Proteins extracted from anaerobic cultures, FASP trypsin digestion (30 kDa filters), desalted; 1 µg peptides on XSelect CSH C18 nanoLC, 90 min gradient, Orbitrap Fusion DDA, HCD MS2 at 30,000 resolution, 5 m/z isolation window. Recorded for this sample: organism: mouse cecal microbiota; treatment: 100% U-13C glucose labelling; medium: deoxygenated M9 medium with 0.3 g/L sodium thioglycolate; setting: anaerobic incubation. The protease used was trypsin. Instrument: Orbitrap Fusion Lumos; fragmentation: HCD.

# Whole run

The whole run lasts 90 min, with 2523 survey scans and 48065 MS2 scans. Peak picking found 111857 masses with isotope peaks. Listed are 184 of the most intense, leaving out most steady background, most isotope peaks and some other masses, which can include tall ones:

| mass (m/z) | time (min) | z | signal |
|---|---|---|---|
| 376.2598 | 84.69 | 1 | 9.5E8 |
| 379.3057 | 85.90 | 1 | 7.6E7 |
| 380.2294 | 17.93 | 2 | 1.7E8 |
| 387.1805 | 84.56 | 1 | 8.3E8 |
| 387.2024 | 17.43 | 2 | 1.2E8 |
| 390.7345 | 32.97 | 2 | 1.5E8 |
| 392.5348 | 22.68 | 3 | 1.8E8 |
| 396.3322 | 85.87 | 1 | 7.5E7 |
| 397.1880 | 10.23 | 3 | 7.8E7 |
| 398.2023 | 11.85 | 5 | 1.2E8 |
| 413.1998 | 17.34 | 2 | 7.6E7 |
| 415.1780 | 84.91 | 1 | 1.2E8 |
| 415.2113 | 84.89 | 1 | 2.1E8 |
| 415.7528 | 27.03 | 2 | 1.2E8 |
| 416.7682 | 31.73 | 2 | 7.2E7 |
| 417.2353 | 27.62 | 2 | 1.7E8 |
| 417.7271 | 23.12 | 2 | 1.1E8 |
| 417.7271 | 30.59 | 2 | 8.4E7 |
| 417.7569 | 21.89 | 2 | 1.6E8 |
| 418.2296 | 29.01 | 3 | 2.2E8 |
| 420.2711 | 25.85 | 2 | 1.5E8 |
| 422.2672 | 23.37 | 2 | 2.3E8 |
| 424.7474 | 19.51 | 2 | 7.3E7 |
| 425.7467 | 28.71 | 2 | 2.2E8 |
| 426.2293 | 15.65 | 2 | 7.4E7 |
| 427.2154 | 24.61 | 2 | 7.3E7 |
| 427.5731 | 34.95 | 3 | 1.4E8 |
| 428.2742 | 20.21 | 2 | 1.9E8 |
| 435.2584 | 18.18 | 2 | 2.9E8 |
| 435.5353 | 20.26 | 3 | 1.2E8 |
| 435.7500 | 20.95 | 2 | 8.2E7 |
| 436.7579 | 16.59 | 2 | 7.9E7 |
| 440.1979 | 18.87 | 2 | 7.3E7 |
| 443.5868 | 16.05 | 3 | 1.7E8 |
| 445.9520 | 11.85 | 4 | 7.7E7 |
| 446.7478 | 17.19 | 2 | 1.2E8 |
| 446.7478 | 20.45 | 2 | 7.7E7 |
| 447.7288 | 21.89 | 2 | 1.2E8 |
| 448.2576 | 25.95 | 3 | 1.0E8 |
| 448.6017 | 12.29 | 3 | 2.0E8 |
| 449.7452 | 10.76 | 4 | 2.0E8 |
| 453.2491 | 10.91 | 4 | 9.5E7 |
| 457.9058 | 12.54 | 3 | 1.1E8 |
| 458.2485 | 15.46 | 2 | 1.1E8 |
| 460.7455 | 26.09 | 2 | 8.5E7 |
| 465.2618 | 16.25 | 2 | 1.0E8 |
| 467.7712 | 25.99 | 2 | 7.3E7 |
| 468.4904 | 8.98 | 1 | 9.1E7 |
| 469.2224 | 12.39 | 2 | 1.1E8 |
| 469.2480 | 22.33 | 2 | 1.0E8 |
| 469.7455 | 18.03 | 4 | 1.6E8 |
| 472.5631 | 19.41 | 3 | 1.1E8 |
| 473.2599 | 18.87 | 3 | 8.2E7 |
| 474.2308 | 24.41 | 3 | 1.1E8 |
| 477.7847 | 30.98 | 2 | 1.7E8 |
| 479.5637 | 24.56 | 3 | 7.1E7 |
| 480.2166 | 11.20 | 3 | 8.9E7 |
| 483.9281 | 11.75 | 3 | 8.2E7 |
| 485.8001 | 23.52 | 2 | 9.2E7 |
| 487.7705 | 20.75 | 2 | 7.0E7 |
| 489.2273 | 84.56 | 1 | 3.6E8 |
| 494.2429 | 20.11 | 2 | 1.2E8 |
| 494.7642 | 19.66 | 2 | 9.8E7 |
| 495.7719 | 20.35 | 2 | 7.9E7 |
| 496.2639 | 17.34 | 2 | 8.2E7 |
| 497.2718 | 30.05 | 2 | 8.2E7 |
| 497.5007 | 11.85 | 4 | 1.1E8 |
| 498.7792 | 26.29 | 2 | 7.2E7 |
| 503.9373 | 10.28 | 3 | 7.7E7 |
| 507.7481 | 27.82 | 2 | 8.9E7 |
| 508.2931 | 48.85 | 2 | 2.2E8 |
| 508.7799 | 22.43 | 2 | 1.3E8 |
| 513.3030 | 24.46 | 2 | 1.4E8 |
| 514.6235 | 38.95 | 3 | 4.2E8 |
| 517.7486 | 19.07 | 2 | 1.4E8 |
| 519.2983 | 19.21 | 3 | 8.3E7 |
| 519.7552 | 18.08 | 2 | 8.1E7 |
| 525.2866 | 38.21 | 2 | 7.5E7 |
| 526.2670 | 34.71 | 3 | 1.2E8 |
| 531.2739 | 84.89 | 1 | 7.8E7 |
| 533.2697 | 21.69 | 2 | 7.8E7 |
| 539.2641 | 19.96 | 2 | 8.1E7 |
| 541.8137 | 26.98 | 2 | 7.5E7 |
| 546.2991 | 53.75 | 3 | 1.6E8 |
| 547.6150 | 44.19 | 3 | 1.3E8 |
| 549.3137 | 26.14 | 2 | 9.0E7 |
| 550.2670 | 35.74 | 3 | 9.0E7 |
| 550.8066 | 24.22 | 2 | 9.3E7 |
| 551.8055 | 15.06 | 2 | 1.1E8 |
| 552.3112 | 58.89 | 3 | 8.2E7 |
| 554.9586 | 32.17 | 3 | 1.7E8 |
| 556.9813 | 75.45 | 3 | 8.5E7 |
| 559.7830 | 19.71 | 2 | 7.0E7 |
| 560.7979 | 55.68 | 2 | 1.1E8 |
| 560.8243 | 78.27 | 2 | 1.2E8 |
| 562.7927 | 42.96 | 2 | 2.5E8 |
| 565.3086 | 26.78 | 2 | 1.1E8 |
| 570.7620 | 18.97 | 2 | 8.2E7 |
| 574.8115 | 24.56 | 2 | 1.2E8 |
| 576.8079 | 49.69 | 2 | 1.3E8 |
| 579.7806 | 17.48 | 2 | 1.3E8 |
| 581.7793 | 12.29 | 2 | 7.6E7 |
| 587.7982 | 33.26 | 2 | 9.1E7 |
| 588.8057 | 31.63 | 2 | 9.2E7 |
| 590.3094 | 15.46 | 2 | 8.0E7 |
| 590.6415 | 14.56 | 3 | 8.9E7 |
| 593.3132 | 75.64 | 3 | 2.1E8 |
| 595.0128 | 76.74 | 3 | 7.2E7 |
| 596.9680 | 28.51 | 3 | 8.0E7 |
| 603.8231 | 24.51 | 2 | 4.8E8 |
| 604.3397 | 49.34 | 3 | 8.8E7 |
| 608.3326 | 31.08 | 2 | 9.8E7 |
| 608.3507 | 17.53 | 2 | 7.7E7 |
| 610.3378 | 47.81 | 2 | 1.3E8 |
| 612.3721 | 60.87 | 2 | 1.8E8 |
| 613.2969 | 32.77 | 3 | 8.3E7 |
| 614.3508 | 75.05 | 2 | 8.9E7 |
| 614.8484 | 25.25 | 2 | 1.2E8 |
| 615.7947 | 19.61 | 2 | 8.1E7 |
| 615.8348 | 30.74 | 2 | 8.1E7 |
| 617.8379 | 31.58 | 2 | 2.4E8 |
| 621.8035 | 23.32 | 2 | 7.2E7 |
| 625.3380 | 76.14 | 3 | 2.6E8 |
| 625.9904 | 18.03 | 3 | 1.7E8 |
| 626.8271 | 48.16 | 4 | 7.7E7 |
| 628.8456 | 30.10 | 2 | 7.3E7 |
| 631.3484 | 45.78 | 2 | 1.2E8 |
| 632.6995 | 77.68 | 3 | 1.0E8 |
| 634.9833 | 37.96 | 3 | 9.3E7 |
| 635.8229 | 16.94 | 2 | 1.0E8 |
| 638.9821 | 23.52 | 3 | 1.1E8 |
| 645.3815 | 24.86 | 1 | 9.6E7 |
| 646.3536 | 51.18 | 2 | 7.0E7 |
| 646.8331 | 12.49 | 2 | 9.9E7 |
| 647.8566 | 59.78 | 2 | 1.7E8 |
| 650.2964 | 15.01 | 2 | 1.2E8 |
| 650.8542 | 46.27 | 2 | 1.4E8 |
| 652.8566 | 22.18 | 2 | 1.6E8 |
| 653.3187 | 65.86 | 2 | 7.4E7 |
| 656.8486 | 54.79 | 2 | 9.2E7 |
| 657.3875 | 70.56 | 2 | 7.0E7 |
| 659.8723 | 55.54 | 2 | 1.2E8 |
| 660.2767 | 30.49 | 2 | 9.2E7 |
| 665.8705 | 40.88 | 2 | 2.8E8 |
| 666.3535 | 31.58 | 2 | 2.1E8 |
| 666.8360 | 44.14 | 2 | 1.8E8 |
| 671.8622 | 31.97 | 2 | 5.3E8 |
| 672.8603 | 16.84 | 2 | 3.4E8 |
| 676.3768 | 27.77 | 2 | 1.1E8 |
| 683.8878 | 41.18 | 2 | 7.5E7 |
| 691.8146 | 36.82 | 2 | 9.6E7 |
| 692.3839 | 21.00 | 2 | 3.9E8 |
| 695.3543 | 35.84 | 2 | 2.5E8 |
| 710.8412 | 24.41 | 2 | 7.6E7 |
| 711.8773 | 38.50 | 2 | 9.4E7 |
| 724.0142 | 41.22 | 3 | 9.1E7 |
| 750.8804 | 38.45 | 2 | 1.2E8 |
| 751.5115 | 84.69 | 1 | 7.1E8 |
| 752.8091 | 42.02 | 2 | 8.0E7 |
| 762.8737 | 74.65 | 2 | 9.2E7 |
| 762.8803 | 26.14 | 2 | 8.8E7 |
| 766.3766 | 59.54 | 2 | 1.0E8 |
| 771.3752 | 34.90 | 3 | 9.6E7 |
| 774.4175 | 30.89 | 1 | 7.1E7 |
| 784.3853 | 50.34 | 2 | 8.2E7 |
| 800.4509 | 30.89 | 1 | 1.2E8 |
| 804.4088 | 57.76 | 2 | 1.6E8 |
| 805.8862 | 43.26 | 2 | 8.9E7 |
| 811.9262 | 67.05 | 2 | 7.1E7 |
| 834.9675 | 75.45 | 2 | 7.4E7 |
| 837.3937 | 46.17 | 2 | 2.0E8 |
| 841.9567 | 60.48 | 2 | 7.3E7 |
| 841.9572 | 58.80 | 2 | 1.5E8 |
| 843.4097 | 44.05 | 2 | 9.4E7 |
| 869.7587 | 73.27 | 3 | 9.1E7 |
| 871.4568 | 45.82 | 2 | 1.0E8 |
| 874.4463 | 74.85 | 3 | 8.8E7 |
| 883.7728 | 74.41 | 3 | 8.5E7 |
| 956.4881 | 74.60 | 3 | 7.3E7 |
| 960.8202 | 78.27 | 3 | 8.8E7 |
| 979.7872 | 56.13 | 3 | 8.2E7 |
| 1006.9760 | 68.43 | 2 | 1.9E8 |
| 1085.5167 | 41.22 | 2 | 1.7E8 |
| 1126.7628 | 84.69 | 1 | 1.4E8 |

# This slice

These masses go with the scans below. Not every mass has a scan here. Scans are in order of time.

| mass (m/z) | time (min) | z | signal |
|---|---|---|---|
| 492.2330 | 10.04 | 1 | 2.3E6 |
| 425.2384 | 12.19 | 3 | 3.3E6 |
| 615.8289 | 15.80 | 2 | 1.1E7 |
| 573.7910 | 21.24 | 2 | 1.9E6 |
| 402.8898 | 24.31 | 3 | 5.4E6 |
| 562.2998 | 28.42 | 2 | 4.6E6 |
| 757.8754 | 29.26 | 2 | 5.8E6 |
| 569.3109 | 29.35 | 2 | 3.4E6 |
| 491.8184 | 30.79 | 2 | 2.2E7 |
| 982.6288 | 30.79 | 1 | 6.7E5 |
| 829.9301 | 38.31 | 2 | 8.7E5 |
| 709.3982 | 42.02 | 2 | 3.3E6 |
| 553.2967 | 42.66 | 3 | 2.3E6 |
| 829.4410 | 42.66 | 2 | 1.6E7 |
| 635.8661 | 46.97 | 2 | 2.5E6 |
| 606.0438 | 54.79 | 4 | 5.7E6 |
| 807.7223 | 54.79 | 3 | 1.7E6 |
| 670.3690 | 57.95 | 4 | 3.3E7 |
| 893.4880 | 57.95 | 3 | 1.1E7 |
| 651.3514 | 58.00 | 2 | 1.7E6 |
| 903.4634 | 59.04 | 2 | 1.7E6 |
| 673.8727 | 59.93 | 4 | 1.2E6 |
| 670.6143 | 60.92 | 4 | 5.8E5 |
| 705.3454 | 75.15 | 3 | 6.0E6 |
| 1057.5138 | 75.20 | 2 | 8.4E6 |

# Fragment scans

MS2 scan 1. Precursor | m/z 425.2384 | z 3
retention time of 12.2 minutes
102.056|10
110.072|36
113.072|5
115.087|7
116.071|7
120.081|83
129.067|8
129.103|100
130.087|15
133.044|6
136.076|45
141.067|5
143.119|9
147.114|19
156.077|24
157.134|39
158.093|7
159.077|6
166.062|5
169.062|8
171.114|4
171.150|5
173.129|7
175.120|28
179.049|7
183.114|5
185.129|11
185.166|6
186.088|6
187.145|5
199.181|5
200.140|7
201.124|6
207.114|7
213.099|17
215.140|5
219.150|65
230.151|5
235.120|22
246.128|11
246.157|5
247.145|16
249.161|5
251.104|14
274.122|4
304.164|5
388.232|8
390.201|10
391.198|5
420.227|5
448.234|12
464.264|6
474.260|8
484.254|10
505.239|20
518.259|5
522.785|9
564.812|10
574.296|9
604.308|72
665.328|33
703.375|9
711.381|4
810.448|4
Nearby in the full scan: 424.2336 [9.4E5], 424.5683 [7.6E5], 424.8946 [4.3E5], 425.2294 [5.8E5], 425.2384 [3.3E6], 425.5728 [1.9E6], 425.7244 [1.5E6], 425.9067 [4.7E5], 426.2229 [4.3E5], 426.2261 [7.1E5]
Candidate sequences: {"TKPHVNIGTIGH": "90%"}
Labelled peaks:
mz,ion
156.077,y1
213.099,y2
484.254,y5
711.381,y7
810.448,y8
474.260,y9^2
522.785,y10^2
230.151,b2
464.264,b4
110.072,H immonium

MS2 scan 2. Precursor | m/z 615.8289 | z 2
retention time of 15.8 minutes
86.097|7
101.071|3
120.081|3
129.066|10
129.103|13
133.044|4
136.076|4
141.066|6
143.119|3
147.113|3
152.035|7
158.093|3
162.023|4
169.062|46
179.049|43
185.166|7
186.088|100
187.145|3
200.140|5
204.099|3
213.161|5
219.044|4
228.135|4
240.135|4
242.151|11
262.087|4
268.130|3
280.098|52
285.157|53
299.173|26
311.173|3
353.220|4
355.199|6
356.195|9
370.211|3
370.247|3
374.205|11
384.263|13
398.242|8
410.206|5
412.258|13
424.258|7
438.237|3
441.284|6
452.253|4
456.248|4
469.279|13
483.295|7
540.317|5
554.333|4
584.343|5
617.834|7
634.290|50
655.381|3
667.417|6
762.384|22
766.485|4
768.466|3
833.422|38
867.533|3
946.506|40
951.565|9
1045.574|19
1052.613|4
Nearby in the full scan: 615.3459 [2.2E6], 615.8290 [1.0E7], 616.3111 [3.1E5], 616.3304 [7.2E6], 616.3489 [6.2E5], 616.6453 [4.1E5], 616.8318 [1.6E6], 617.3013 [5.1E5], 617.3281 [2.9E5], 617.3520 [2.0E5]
Candidate sequences: {"GQVLAKPGTVTC(+57.02)": "99%"}
Labelled peaks:
mz,ion
179.049,y1
280.098,y2
634.290,y6
762.384,y7
833.422,y8
946.506,y9
1045.574,y10
186.088,b2
285.157,b3
398.242,b4
469.279,b5
951.565,b10
1052.613,b11
262.087,y2-H2O
169.062,b2-NH3
268.130,b3-NH3
452.253,b5-NH3
158.093,a2
370.247,a4
441.284,a5
185.166,internal-VL-CO
200.140,internal-AK
213.161,internal-VL
228.135,internal-QV
355.199,internal-PGTV
412.258,internal-QVLA
456.248,internal-PGTVT
86.097,L/I immonium
101.071,Q immonium
133.044,C(cam) immonium

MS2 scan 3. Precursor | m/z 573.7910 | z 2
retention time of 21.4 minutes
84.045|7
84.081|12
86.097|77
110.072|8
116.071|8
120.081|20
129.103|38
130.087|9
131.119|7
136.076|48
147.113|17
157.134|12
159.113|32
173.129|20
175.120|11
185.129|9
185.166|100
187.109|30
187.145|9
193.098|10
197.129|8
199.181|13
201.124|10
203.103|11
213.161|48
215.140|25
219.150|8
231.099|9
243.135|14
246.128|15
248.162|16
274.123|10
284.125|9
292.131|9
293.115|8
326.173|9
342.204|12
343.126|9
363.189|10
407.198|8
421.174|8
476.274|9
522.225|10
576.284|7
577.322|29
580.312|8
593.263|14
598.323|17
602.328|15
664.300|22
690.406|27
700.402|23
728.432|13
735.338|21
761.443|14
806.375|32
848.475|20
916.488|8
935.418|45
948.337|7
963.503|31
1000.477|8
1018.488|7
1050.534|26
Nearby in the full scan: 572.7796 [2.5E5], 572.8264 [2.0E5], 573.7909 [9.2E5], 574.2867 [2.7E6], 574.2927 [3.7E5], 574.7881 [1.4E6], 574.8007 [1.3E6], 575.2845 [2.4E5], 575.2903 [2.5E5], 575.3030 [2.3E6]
Candidate sequences: no reliable match

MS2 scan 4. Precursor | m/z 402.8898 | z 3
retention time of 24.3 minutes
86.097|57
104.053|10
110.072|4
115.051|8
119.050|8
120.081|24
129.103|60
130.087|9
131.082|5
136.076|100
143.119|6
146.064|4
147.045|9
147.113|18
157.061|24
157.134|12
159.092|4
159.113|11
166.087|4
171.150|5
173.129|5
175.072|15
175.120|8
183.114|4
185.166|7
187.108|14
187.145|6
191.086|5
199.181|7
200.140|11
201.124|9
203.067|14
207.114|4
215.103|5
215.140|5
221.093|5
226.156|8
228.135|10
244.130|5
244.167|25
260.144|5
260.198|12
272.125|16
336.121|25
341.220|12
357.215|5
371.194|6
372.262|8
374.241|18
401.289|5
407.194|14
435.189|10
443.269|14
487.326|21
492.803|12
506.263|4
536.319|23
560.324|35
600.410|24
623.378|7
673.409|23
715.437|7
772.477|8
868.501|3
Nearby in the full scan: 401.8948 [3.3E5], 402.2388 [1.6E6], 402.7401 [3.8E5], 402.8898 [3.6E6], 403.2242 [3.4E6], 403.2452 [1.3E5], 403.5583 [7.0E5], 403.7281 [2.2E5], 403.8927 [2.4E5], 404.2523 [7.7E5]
Candidate sequences: {"YGDVVLGMKPK": "99%"}
Labelled peaks:
mz,ion
147.113,y1
244.167,y2
372.262,y3
560.324,y5
673.409,y6
772.477,y7
221.093,b2
336.121,b3
435.189,b4
129.103,y1-H2O
130.087,y1-NH3
226.156,y2-H2O
407.194,a4
272.125,internal-GDV
371.194,internal-GDVV
86.097,L/I immonium
104.053,M immonium
136.076,Y immonium

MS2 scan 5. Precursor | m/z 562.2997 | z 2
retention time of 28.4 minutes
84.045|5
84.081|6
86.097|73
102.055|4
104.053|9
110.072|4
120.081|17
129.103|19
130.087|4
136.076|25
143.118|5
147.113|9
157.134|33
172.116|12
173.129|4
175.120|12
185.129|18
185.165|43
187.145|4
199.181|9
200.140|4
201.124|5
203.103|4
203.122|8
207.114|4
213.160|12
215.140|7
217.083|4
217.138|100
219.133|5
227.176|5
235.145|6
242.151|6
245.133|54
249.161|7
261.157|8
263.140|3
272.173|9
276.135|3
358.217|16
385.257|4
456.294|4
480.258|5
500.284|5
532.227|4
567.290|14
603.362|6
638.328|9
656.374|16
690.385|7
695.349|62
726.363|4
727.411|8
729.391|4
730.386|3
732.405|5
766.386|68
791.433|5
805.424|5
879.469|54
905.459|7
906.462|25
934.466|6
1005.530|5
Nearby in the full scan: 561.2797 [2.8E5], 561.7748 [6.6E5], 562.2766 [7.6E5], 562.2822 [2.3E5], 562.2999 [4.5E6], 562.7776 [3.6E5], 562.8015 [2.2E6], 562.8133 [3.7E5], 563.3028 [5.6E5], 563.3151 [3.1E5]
Candidate sequences: {"MIIAGASAYAR": "99%"}
Labelled peaks:
mz,ion
175.120,y1
480.258,y4
567.290,y5
638.328,y6
695.349,y7
766.386,y8
879.469,y9
245.133,b2
358.217,b3
217.138,a2
157.134,internal-IA-CO
185.129,internal-IA
199.181,internal-II-CO
227.176,internal-II
242.151,internal-IAG
86.097,L/I immonium
104.053,M immonium
136.076,Y immonium

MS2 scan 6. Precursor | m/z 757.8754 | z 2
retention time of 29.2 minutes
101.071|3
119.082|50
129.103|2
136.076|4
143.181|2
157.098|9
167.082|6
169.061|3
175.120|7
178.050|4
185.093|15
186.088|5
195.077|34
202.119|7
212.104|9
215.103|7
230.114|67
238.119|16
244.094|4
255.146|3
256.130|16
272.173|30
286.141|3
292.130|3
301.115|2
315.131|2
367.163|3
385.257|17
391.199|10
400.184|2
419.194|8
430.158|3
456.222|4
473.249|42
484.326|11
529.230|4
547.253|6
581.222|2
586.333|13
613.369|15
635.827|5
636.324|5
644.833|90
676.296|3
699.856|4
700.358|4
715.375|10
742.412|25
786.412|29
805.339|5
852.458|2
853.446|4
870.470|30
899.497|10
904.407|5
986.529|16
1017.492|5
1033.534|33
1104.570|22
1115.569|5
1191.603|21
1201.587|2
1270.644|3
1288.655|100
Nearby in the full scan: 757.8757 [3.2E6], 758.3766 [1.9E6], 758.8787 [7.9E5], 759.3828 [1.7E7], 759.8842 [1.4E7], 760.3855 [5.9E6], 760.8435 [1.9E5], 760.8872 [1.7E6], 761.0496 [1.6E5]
Candidate sequences: {"VDANESIAEIPSNR": "99%"}
Labelled peaks:
mz,ion
175.120,y1
473.249,y4
586.333,y5
715.375,y6
786.412,y7
899.497,y8
986.529,y9
1115.569,y10
215.103,b2
286.141,b3
400.184,b4
529.230,b5
456.222,y4-NH3

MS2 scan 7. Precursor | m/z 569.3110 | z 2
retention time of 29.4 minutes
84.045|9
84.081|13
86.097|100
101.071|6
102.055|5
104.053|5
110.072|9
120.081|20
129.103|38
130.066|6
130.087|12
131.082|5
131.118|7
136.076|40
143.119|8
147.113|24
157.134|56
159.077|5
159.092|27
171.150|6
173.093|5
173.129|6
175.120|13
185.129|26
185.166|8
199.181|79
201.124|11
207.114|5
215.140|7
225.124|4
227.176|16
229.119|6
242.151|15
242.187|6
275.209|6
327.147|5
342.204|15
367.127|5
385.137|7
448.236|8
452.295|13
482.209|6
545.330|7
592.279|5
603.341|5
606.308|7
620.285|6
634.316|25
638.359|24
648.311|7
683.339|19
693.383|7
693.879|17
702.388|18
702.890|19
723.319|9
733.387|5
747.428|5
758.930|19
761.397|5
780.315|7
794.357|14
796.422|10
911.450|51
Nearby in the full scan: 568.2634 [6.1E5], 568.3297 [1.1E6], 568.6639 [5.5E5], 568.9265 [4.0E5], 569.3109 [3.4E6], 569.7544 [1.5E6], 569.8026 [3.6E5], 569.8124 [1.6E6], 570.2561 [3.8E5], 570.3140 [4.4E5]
Candidate sequences: {"LIDIYNSTAK": "90%"}
Labelled peaks:
mz,ion
147.113,y1
683.339,y6
796.422,y7
911.450,y8
227.176,b2
342.204,b3
129.103,y1-H2O
130.087,y1-NH3
201.124,y2-NH3
199.181,a2
84.081,K-NH3 immonium
86.097,L/I immonium
136.076,Y immonium

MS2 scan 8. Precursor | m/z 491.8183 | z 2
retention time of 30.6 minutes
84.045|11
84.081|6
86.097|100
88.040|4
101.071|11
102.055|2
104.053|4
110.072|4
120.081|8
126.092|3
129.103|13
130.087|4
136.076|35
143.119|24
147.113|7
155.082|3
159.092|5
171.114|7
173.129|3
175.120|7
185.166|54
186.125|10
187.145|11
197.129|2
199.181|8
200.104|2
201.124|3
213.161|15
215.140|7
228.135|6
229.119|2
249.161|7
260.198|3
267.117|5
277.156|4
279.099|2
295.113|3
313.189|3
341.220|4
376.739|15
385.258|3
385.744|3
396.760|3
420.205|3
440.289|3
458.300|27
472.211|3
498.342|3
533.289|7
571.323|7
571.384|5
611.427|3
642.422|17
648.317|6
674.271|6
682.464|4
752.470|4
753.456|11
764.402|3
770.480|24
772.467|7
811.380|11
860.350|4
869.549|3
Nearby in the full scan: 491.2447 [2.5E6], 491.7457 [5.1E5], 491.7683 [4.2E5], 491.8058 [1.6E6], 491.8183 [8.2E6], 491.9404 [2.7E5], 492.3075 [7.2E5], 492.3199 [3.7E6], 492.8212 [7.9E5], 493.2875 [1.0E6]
Candidate sequences: {"IVQALPTIK": "99%"}
Labelled peaks:
mz,ion
147.113,y1
260.198,y2
458.300,y4
571.384,y5
642.422,y6
770.480,y7
385.744,y7^2
869.549,y8
213.161,b2
341.220,b3
129.103,y1-H2O
130.087,y1-NH3
440.289,y4-H2O
752.470,y7-H2O
753.456,y7-NH3
376.739,y7-H2O^2
185.166,a2
187.145,internal-TI-CO
197.129,internal-TI-H2O
200.104,internal-QA
215.140,internal-TI
228.135,internal-VQ
313.189,internal-QAL
84.045,Q-NH3 immonium
84.081,K-NH3 immonium
86.097,L/I immonium
101.071,Q immonium
Probable second peptide in the scan: AVYDLMNR [z=2] - b2 171.114, y1 175.120, y3 420.205, y4 533.289, y5 648.317, y6 811.380

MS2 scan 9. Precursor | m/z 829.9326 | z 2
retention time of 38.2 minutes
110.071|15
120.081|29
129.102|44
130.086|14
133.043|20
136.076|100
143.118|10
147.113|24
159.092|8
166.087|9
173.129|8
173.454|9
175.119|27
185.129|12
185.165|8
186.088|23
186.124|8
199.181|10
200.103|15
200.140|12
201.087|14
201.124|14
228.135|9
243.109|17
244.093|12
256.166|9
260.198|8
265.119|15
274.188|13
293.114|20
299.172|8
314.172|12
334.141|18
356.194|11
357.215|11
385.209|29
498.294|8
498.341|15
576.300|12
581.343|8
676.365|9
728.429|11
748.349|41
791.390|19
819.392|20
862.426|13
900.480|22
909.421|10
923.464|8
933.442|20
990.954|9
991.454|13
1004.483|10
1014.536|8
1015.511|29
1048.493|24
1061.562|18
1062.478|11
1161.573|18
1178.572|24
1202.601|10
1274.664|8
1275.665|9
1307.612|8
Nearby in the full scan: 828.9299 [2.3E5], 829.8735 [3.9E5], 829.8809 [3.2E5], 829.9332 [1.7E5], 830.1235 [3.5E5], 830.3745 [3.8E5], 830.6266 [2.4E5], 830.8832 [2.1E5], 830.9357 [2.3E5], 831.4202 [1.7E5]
Candidate sequences: {"LAAEIIDAAN(+0.98)NTGASVK": "95%"}
Labelled peaks:
mz,ion
147.113,y1
676.365,y7
791.390,y8
862.426,y9
1048.493,y11
1161.573,y12
1274.664,y13
185.129,b2
256.166,b3
385.209,b4
498.294,b5
129.102,y1-H2O
130.086,y1-NH3
357.215,a4
1275.665,y13+i

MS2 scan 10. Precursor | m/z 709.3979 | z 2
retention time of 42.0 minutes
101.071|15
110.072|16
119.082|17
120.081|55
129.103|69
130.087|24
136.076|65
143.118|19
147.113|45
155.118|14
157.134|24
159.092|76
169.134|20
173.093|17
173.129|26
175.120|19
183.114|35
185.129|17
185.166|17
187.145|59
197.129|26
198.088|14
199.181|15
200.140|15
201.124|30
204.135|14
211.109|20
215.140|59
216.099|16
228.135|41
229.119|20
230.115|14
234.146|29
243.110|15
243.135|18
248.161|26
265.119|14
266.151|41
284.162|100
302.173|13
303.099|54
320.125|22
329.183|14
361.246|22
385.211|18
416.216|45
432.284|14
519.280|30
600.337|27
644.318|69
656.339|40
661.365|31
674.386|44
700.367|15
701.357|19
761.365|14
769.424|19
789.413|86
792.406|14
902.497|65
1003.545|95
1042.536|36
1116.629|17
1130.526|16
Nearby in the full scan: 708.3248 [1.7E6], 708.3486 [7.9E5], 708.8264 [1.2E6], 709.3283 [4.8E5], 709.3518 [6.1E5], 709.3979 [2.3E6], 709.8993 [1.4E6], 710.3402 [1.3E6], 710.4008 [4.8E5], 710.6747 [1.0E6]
Candidate sequences: {"LSTLTLDGNAALTK": "99%"}
Labelled peaks:
mz,ion
147.113,y1
248.161,y2
361.246,y3
432.284,y4
674.386,y7
789.413,y8
902.497,y9
1003.545,y10
1116.629,y11
201.124,b2
302.173,b3
129.103,y1-H2O
130.087,y1-NH3
600.337,y6-NH3
329.183,y7-NH3^2
183.114,b2-H2O
284.162,b3-H2O
173.129,a2
243.110,internal-GNA

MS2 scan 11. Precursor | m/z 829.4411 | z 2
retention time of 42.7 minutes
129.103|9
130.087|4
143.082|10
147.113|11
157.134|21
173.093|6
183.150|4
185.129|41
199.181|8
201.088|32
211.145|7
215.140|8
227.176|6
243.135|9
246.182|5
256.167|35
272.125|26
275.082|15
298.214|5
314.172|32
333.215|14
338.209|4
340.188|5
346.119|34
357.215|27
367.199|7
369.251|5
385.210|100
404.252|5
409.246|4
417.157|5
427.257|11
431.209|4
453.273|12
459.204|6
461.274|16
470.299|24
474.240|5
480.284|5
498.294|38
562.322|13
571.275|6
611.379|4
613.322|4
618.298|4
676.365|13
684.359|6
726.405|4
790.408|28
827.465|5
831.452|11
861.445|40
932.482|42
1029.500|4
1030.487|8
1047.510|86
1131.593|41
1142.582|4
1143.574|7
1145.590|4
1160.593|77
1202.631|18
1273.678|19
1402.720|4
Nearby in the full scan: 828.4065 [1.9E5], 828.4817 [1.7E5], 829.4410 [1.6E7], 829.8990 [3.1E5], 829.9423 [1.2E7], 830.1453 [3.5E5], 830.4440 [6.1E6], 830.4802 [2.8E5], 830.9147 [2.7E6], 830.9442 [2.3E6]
Compared with scan 9, the neutral mass is about 0.98 Da lighter. Recurring here: that scan's b2, b3, b4, b5, y1 and y7. Moved by the same mass: scan 9's y8 to 790.408, y9 to 861.445, y11 to 1047.510, y12 to 1160.593, y13 to 1273.678.
Candidate sequences: {"LAAEIIDAANNTGASVK": "99%"}
Labelled peaks:
mz,ion
147.113,y1
246.182,y2
333.215,y3
404.252,y4
461.274,y5
562.322,y6
676.365,y7
790.408,y8
861.445,y9
932.482,y10
1047.510,y11
1160.593,y12
1273.678,y13
1402.720,y14
185.129,b2
256.167,b3
385.210,b4
498.294,b5
611.379,b6
726.405,b7
129.103,y1-H2O
130.087,y1-NH3
1029.500,y11-H2O
1030.487,y11-NH3
1142.582,y12-H2O
1143.574,y12-NH3
367.199,b4-H2O
480.284,b5-H2O
157.134,a2
357.215,a4
470.299,a5
143.082,internal-AA
173.093,internal-AE-CO
199.181,internal-II-CO
201.088,internal-AE
215.140,internal-EI-CO
227.176,internal-II
243.135,internal-EI
272.125,internal-AAE
314.172,internal-AEI
427.257,internal-AEII

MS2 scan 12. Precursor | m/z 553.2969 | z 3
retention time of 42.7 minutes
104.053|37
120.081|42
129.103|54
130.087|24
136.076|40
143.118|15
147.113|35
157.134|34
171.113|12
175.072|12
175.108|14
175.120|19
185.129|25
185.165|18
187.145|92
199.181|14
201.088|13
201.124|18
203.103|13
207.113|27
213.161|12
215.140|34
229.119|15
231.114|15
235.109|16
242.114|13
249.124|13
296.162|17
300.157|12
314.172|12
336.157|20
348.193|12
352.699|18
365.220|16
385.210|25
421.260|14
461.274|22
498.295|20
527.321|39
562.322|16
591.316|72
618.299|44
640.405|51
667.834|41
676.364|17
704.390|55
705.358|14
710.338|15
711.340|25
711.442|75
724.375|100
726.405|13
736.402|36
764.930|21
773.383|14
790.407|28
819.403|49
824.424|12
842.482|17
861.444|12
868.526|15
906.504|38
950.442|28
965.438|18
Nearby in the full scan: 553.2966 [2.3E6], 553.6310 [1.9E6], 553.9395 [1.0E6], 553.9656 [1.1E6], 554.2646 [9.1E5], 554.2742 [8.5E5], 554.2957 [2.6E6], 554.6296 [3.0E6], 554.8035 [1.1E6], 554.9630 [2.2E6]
Same neutral mass as scan 11, in a different charge state and at about the same time. The peaks in common include that scan's b5, b7, y1, y5, y6, y7, y8 and y9.
Candidate sequences: {"LAAEIIDAANNTGASVK": "98%"}
Labelled peaks:
mz,ion
147.113,y1
461.274,y5
562.322,y6
676.364,y7
790.407,y8
861.444,y9
185.129,b2
385.210,b4
498.295,b5
726.405,b7
129.103,y1-H2O
130.087,y1-NH3
773.383,y8-NH3
157.134,a2
Probable second peptide in the scan: KVLADLAMNNPEAFK [z=3] - y3 365.220, b5 527.321, y5 591.316, b6 640.405, y6 705.358, b7 711.442, y7 819.403, b8 842.482, y8 950.442

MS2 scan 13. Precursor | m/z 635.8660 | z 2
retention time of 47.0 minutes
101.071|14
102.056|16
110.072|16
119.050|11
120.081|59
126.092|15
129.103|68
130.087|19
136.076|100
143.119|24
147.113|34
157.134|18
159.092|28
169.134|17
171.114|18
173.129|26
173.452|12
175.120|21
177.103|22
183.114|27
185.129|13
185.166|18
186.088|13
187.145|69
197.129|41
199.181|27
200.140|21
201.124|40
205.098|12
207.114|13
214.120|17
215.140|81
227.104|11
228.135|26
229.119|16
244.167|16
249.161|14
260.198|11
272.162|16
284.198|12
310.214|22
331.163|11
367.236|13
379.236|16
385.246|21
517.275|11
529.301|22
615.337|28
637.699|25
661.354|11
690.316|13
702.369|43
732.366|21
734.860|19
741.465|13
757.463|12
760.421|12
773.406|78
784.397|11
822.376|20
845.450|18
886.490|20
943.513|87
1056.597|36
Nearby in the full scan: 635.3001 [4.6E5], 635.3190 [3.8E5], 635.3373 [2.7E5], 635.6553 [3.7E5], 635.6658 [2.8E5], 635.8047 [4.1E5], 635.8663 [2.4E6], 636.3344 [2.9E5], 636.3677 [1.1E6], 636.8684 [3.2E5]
Candidate sequences: {"ITIGLASPEEIK": "99%"}
Labelled peaks:
mz,ion
147.113,y1
260.198,y2
615.337,y5
702.369,y6
773.406,y7
886.490,y8
943.513,y9
1056.597,y10
215.140,b2
385.246,b4
129.103,y1-H2O
130.087,y1-NH3
197.129,b2-H2O
310.214,b3-H2O
367.236,b4-H2O
187.145,a2
272.162,internal-TIG
284.198,internal-IGL
102.056,E immonium

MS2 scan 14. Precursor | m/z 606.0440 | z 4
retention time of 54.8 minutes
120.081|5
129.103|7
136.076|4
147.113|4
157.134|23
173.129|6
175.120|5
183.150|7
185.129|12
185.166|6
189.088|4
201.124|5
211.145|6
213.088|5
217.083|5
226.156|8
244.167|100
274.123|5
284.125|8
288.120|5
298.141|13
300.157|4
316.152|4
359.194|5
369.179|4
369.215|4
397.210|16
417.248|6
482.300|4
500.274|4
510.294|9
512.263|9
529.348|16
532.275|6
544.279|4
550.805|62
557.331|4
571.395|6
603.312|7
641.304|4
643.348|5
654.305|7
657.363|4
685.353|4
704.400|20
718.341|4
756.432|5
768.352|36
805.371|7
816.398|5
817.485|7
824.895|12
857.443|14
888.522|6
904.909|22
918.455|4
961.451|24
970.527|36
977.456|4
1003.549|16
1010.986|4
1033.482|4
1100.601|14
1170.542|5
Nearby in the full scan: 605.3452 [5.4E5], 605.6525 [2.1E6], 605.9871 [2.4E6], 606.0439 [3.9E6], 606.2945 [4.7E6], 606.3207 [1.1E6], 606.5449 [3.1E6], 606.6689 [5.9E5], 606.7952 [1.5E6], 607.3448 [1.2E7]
Candidate sequences: {"LADTVLC(+57.02)LPMHHDLSDADIER": "99%"}
Labelled peaks:
mz,ion
175.120,y1
417.248,y3
532.275,y4
603.312,y5
718.341,y6
805.371,y7
918.455,y8
1033.482,y9
1170.542,y10
654.305,y11^2
768.352,y13^2
824.895,y14^2
904.909,y15^2
961.451,y16^2
641.304,y16^3
1010.986,y17^2
185.129,b2
300.157,b3
500.274,b5
157.134,a2
288.120,internal-ADT
298.141,internal-DTV-H2O
316.152,internal-DTV

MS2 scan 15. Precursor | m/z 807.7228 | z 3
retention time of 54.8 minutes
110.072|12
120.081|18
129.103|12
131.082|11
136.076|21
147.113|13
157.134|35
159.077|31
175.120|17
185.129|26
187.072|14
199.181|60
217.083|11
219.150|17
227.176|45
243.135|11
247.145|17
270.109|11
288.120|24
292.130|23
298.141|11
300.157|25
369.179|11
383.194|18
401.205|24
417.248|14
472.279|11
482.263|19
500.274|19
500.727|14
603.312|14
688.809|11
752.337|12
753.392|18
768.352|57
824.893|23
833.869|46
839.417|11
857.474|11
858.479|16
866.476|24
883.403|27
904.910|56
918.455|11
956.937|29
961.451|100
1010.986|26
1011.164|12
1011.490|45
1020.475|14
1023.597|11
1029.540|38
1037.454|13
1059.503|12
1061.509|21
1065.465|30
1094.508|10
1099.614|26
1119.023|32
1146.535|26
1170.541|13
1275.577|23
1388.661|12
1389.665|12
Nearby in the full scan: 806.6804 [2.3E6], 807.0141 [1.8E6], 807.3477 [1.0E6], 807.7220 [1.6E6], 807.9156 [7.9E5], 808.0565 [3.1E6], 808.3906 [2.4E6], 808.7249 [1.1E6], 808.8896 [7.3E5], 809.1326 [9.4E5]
Same neutral mass as scan 14, in a different charge state and at about the same time. Shared peaks include scan 14's y5, y8, y10, y13^2, y14^2, y15^2, y16^2 and y17^2.
Candidate sequences: {"LADTVLC(+57.02)LPMHHDLSDADIER": "99%"}
Labelled peaks:
mz,ion
175.120,y1
417.248,y3
603.312,y5
918.455,y8
1170.541,y10
768.352,y13^2
824.893,y14^2
904.910,y15^2
961.451,y16^2
1010.986,y17^2
1061.509,y18^2
1119.023,y19^2
185.129,b2
300.157,b3
401.205,b4
500.274,b5
1059.503,b19^2
383.194,b4-H2O
482.263,b5-H2O
157.134,a2
472.279,a5
159.077,internal-AD-CO
187.072,internal-AD
217.083,internal-DT
243.135,internal-IE
270.109,internal-ADT-H2O
288.120,internal-ADT
110.072,H immonium
1011.490,y17^2+i

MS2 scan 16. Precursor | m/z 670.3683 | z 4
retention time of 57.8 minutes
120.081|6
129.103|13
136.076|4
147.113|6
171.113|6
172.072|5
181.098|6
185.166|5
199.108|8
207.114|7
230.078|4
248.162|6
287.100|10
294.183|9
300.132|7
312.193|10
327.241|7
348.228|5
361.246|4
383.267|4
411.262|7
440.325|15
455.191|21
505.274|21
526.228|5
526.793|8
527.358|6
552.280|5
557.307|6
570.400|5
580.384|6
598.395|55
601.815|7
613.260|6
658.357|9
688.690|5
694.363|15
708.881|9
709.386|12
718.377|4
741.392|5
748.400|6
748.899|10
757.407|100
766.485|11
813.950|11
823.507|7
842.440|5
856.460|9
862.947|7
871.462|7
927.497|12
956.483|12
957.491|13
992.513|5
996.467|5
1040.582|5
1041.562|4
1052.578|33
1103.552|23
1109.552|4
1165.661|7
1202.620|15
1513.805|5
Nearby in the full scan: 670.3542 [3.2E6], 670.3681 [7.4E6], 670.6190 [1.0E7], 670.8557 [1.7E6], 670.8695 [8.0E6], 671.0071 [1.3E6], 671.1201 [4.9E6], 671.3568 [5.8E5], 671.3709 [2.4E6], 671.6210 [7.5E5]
Candidate sequences: {"KVVISAPAGNDLPTIVFNTNHETLK": "99%"}
Labelled peaks:
mz,ion
147.113,y1
361.246,y3
741.392,y6
842.440,y7
956.483,y8
1103.552,y9
552.280,y9^2
1202.620,y10
601.815,y10^2
658.357,y11^2
708.881,y12^2
1513.805,y13
757.407,y13^2
505.274,y13^3
813.950,y14^2
871.462,y15^2
992.513,y18^2
694.363,y19^3
327.241,b3
440.325,b4
527.358,b5
598.395,b6
348.228,b7^2
766.485,b8
823.507,b9
1052.578,b11
526.793,b11^2
1165.661,b12
129.103,y1-H2O
748.400,y13-H2O^2
748.899,y13-NH3^2
862.947,y15-NH3^2
580.384,b6-H2O
570.400,a6
171.113,internal-PT-CO
172.072,internal-GN
181.098,internal-PT-H2O
199.108,internal-PT
230.078,internal-ND
287.100,internal-GND
294.183,internal-LPT-H2O
312.193,internal-LPT
411.262,internal-PTIV
455.191,internal-PAGND
120.081,F immonium
709.386,y12^2+i
957.491,y8+i

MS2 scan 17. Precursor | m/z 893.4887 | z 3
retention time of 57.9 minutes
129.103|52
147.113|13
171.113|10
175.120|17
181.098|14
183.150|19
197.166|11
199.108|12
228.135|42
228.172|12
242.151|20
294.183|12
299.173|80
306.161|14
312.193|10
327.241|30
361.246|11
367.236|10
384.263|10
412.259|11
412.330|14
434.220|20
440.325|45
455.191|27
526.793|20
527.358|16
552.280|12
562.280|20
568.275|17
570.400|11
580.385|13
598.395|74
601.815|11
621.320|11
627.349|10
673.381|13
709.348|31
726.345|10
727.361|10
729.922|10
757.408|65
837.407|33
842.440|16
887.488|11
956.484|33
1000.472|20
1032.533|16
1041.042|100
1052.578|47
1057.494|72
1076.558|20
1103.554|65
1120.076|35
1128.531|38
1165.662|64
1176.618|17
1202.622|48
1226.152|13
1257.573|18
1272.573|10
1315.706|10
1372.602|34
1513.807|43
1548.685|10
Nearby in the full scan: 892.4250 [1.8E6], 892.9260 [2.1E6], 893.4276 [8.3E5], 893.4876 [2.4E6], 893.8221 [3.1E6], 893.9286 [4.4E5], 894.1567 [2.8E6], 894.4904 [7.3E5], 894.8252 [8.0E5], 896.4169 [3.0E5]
The same neutral mass as scan 16, at another charge and at about the same time. Shared peaks include scan 16's y7, y8, y9, y9^2, y10, y10^2, y13 and y13^2.
Candidate sequences: {"KVVISAPAGNDLPTIVFNTNHETLK": "99%"}
Labelled peaks:
mz,ion
147.113,y1
361.246,y3
627.349,y5
842.440,y7
956.484,y8
1103.554,y9
552.280,y9^2
1202.622,y10
601.815,y10^2
1315.706,y11
1513.807,y13
757.408,y13^2
1041.042,y19^2
1076.558,y20^2
1120.076,y21^2
1176.618,y22^2
1226.152,y23^2
228.172,b2
327.241,b3
440.325,b4
527.358,b5
598.395,b6
412.259,b9^2
1052.578,b11
526.793,b11^2
1165.662,b12
129.103,y1-H2O
1032.533,y19-NH3^2
580.385,b6-H2O
673.381,b14-H2O^2
729.922,b15-H2O^2
412.330,a4
570.400,a6
887.488,precursor-H2O^3
171.113,internal-PT-CO
181.098,internal-PT-H2O
199.108,internal-PT
294.183,internal-LPT-H2O
312.193,internal-LPT
455.191,internal-PAGND
568.275,internal-PAGNDL
Probable second peptide in the scan: LNALDEAGYQFQQMR [z=2] - y1 175.120, b2 228.135, b3 299.173, y2 306.161, y3 434.220, y4 562.280, y5 709.348, b7 727.361, y6 837.407, y7 1000.472, y8 1057.494, y9 1128.531, y10 1257.573, y11 1372.602

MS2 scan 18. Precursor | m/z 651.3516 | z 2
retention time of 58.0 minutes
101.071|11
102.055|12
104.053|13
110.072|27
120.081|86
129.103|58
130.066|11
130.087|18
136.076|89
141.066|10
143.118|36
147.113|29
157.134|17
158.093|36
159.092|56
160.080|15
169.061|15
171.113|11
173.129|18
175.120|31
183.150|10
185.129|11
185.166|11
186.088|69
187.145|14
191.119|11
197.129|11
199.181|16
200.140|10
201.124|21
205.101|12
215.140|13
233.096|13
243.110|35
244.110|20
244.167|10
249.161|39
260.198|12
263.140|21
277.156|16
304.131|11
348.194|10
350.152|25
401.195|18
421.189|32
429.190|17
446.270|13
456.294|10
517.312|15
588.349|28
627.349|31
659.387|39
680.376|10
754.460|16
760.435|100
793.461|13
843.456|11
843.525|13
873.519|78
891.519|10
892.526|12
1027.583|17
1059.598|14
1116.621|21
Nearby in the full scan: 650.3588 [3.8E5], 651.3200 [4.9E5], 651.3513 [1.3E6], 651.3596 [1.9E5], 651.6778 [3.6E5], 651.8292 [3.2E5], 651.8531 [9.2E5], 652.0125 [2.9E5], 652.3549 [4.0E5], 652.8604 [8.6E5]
Candidate sequences: {"NAGWITAASALAR": "99%"}
Labelled peaks:
mz,ion
175.120,y1
517.312,y5
588.349,y6
659.387,y7
760.435,y8
873.519,y9
1059.598,y10
1116.621,y11
186.088,b2
243.110,b3
429.190,b4
169.061,b2-NH3
158.093,a2
401.195,a4
159.092,W immonium

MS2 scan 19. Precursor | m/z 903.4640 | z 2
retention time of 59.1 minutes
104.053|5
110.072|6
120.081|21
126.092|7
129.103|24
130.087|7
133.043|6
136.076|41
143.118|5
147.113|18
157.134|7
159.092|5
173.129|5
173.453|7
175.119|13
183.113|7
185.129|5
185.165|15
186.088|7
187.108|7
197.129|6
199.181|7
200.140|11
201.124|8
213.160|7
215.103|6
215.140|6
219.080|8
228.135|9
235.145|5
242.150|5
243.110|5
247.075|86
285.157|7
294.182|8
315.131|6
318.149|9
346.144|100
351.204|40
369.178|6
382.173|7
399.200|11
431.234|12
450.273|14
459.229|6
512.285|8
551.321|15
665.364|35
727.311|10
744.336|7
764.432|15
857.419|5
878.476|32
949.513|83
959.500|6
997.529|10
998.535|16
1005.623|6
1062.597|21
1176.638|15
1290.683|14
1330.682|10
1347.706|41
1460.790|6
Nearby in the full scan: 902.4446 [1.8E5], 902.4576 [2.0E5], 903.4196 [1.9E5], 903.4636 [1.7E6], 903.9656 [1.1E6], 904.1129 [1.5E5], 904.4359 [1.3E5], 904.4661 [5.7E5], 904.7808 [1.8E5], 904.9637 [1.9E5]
Candidate sequences: {"MDVIGNNIANVNTVGFK": "99%"}
Labelled peaks:
mz,ion
147.113,y1
294.182,y2
351.204,y3
450.273,y4
551.321,y5
665.364,y6
764.432,y7
878.476,y8
949.513,y9
1062.597,y10
1176.638,y11
1290.683,y12
1347.706,y13
1460.790,y14
247.075,b2
346.144,b3
459.229,b4
744.336,b7
857.419,b8
129.103,y1-H2O
130.087,y1-NH3
1330.682,y13-NH3
727.311,b7-NH3
219.080,a2
318.149,a3
431.234,a4
157.134,internal-IA-CO
173.129,internal-TV-CO
183.113,internal-TV-H2O
185.129,internal-IA
185.165,internal-VI-CO
186.088,internal-AN
187.108,internal-DV-CO
200.140,internal-NI-CO
201.124,internal-TV
213.160,internal-VI
215.103,internal-DV
228.135,internal-NI
285.157,internal-IGN
399.200,internal-IGNN
104.053,M immonium
120.081,F immonium

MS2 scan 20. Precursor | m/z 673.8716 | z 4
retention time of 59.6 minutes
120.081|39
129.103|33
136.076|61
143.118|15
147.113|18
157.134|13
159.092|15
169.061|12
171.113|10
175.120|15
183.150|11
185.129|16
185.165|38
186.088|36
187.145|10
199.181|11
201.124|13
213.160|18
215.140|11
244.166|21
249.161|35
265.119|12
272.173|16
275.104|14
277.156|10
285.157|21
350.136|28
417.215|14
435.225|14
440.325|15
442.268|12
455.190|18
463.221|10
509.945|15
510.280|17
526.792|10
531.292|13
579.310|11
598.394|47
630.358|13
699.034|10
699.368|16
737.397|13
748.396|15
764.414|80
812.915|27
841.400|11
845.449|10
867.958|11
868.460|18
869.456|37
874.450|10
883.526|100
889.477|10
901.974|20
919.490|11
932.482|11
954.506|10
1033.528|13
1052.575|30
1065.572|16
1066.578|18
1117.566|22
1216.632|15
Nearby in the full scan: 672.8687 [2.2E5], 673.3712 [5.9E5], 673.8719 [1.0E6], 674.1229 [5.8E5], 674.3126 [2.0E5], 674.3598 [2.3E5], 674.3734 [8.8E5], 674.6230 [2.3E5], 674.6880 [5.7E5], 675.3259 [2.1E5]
Candidate sequences: {"KVVISAPAGNDLPTIVFNTNHE(+14.02)TLK": "35%"}
Labelled peaks:
mz,ion
147.113,y1
1117.566,y9
1216.632,y10
764.414,y13^2
509.945,y13^3
699.034,y19^3
440.325,b4
598.394,b6
1052.575,b11
526.792,b11^2
129.103,y1-H2O
737.397,y6-H2O
455.190,internal-PAGND
120.081,F immonium
510.280,y13^3+i
699.368,y19^3+i

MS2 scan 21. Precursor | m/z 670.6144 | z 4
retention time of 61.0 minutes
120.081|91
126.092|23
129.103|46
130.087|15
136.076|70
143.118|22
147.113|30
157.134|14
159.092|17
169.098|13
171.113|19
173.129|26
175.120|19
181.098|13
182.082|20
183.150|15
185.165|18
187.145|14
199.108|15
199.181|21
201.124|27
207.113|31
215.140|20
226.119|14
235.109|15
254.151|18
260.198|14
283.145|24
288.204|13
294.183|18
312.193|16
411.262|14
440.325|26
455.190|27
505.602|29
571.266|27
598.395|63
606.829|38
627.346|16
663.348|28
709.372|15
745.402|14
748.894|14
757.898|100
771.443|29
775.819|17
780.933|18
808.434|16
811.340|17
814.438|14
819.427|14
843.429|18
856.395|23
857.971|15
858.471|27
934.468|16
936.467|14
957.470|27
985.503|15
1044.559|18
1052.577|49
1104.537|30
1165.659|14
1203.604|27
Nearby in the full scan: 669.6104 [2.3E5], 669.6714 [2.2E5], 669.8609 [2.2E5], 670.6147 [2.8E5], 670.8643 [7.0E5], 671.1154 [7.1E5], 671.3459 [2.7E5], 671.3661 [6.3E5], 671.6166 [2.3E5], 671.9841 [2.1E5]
Against scan 17, the neutral mass is about 0.98 Da heavier. Recurring here: scan 17's b4, b6, b11, b12, y1 and y5. Shifted by that mass, divided by the ion's charge: scan 17's y7 to 843.429, y8 to 957.470, y9 to 1104.537, y10 to 1203.604, y13^2 to 757.898.
Candidate sequences: {"KVVISAPAGNDLPTIVFNTN(+0.98)HETLK": "90%", "KVVISAPAGNDLPTIVFN(+0.98)TNHETLK": "5%"}
The fragments leave the site open.
Labelled peaks, assuming the first:
mz,ion
147.113,y1
260.198,y2
627.346,y5
843.429,y7
957.470,y8
1104.537,y9
1203.604,y10
709.372,y12^2
757.898,y13^2
505.602,y13^3
814.438,y14^2
440.325,b4
598.395,b6
1052.577,b11
1165.659,b12
129.103,y1-H2O
130.087,y1-NH3
748.894,y13-H2O^2
226.119,internal-PAG
294.183,internal-LPT-H2O
312.193,internal-LPT
411.262,internal-PTIV
455.190,internal-PAGND
120.081,F immonium

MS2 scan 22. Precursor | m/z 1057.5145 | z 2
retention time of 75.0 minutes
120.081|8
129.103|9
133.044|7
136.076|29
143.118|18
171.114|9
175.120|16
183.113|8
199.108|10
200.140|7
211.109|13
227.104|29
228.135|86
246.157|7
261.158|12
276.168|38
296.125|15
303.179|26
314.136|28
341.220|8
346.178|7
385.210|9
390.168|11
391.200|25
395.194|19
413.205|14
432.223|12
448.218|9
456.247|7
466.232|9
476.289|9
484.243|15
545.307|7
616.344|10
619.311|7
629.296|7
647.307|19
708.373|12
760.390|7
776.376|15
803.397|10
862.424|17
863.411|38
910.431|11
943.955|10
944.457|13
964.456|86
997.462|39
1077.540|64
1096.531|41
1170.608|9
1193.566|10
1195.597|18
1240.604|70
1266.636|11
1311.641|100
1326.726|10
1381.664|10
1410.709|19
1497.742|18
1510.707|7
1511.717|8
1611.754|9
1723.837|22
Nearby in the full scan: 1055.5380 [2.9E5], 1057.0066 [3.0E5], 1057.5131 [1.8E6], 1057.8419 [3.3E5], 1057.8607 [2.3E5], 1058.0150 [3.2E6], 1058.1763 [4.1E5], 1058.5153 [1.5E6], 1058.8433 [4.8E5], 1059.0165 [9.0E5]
Candidate sequences: {"LNYPESVAYITSC(+57.02)ALEGAR": "99%"}
Labelled peaks:
mz,ion
175.120,y1
246.157,y2
303.179,y3
432.223,y4
545.307,y5
616.344,y6
776.376,y7
863.411,y8
964.456,y9
1077.540,y10
1240.604,y11
1311.641,y12
1410.709,y13
1497.742,y14
1723.837,y16
862.424,y16^2
943.955,y17^2
228.135,b2
391.200,b3
803.397,b7
211.109,b2-NH3
200.140,a2
143.118,internal-VA-CO
171.114,internal-VA
199.108,internal-PE-CO
227.104,internal-PE
296.125,internal-PES-H2O
314.136,internal-PES
390.168,internal-YPE
413.205,internal-PESV
484.243,internal-PESVA
647.307,internal-PESVAY
133.044,C(cam) immonium
136.076,Y immonium
944.457,y17^2+i

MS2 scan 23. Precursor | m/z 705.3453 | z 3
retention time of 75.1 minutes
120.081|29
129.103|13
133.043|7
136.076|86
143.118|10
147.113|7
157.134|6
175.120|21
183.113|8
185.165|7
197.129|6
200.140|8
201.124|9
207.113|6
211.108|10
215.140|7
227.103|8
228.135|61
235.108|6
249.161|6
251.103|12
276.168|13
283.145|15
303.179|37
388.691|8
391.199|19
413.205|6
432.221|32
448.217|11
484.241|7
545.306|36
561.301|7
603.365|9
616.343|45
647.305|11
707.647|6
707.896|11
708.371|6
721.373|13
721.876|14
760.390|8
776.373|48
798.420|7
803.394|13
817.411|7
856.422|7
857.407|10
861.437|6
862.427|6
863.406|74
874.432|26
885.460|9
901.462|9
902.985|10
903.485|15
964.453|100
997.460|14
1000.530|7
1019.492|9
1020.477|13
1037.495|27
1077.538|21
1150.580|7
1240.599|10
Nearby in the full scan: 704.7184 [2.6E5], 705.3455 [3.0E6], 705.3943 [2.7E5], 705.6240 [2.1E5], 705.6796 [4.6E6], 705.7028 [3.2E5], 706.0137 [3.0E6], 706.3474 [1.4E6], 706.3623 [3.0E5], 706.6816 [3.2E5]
Same neutral mass as scan 22, in a different charge state and at about the same time. Recurring here: scan 22's y5, y6, y7, y8, y9, y10, y11 and y16^2.
Candidate sequences: {"LNYPESVAYITSC(+57.02)ALEGAR": "99%"}
Labelled peaks:
mz,ion
175.120,y1
303.179,y3
432.221,y4
545.306,y5
616.343,y6
776.373,y7
388.691,y7^2
863.406,y8
964.453,y9
1077.538,y10
1240.599,y11
862.427,y16^2
228.135,b2
391.199,b3
803.394,b7
874.432,b8
1037.495,b9
1150.580,b10
211.108,b2-NH3
856.422,b8-H2O
857.407,b8-NH3
1019.492,b9-H2O
1020.477,b9-NH3
200.140,a2
197.129,internal-IT-H2O
207.113,internal-AY-CO
215.140,internal-IT
227.103,internal-PE
235.108,internal-AY
413.205,internal-PESV
484.241,internal-PESVA
647.305,internal-PESVAY
133.043,C(cam) immonium
136.076,Y immonium

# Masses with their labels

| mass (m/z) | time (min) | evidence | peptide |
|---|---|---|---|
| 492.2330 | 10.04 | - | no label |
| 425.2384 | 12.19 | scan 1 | TKPHVNIGTIGH |
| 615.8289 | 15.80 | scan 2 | GQVLAKPGTVTC(+57.02) |
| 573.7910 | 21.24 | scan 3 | no label |
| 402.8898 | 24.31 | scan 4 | YGDVVLGMKPK |
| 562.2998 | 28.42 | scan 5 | MIIAGASAYAR |
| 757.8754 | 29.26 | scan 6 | VDANESIAEIPSNR |
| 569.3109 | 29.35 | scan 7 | LIDIYNSTAK |
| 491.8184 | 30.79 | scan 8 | IVQALPTIK |
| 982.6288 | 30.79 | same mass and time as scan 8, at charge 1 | IVQALPTIK |
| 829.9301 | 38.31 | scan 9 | LAAEIIDAAN(+0.98)NTGASVK |
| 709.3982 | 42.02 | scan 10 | LSTLTLDGNAALTK |
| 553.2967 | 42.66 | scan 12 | LAAEIIDAANNTGASVK |
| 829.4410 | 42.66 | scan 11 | LAAEIIDAANNTGASVK |
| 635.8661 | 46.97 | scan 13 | ITIGLASPEEIK |
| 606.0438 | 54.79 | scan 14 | LADTVLC(+57.02)LPMHHDLSDADIER |
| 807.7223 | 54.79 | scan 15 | LADTVLC(+57.02)LPMHHDLSDADIER |
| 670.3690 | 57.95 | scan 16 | KVVISAPAGNDLPTIVFNTNHETLK |
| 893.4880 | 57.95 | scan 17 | KVVISAPAGNDLPTIVFNTNHETLK |
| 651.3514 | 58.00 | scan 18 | NAGWITAASALAR |
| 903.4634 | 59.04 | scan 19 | MDVIGNNIANVNTVGFK |
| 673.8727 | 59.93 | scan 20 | KVVISAPAGNDLPTIVFNTNHE(+14.02)TLK (only a guess) |
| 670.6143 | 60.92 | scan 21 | KVVISAPAGNDLPTIVFNTN(+0.98)HETLK (site uncertain) |
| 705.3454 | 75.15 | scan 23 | LNYPESVAYITSC(+57.02)ALEGAR |
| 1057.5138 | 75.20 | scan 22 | LNYPESVAYITSC(+57.02)ALEGAR |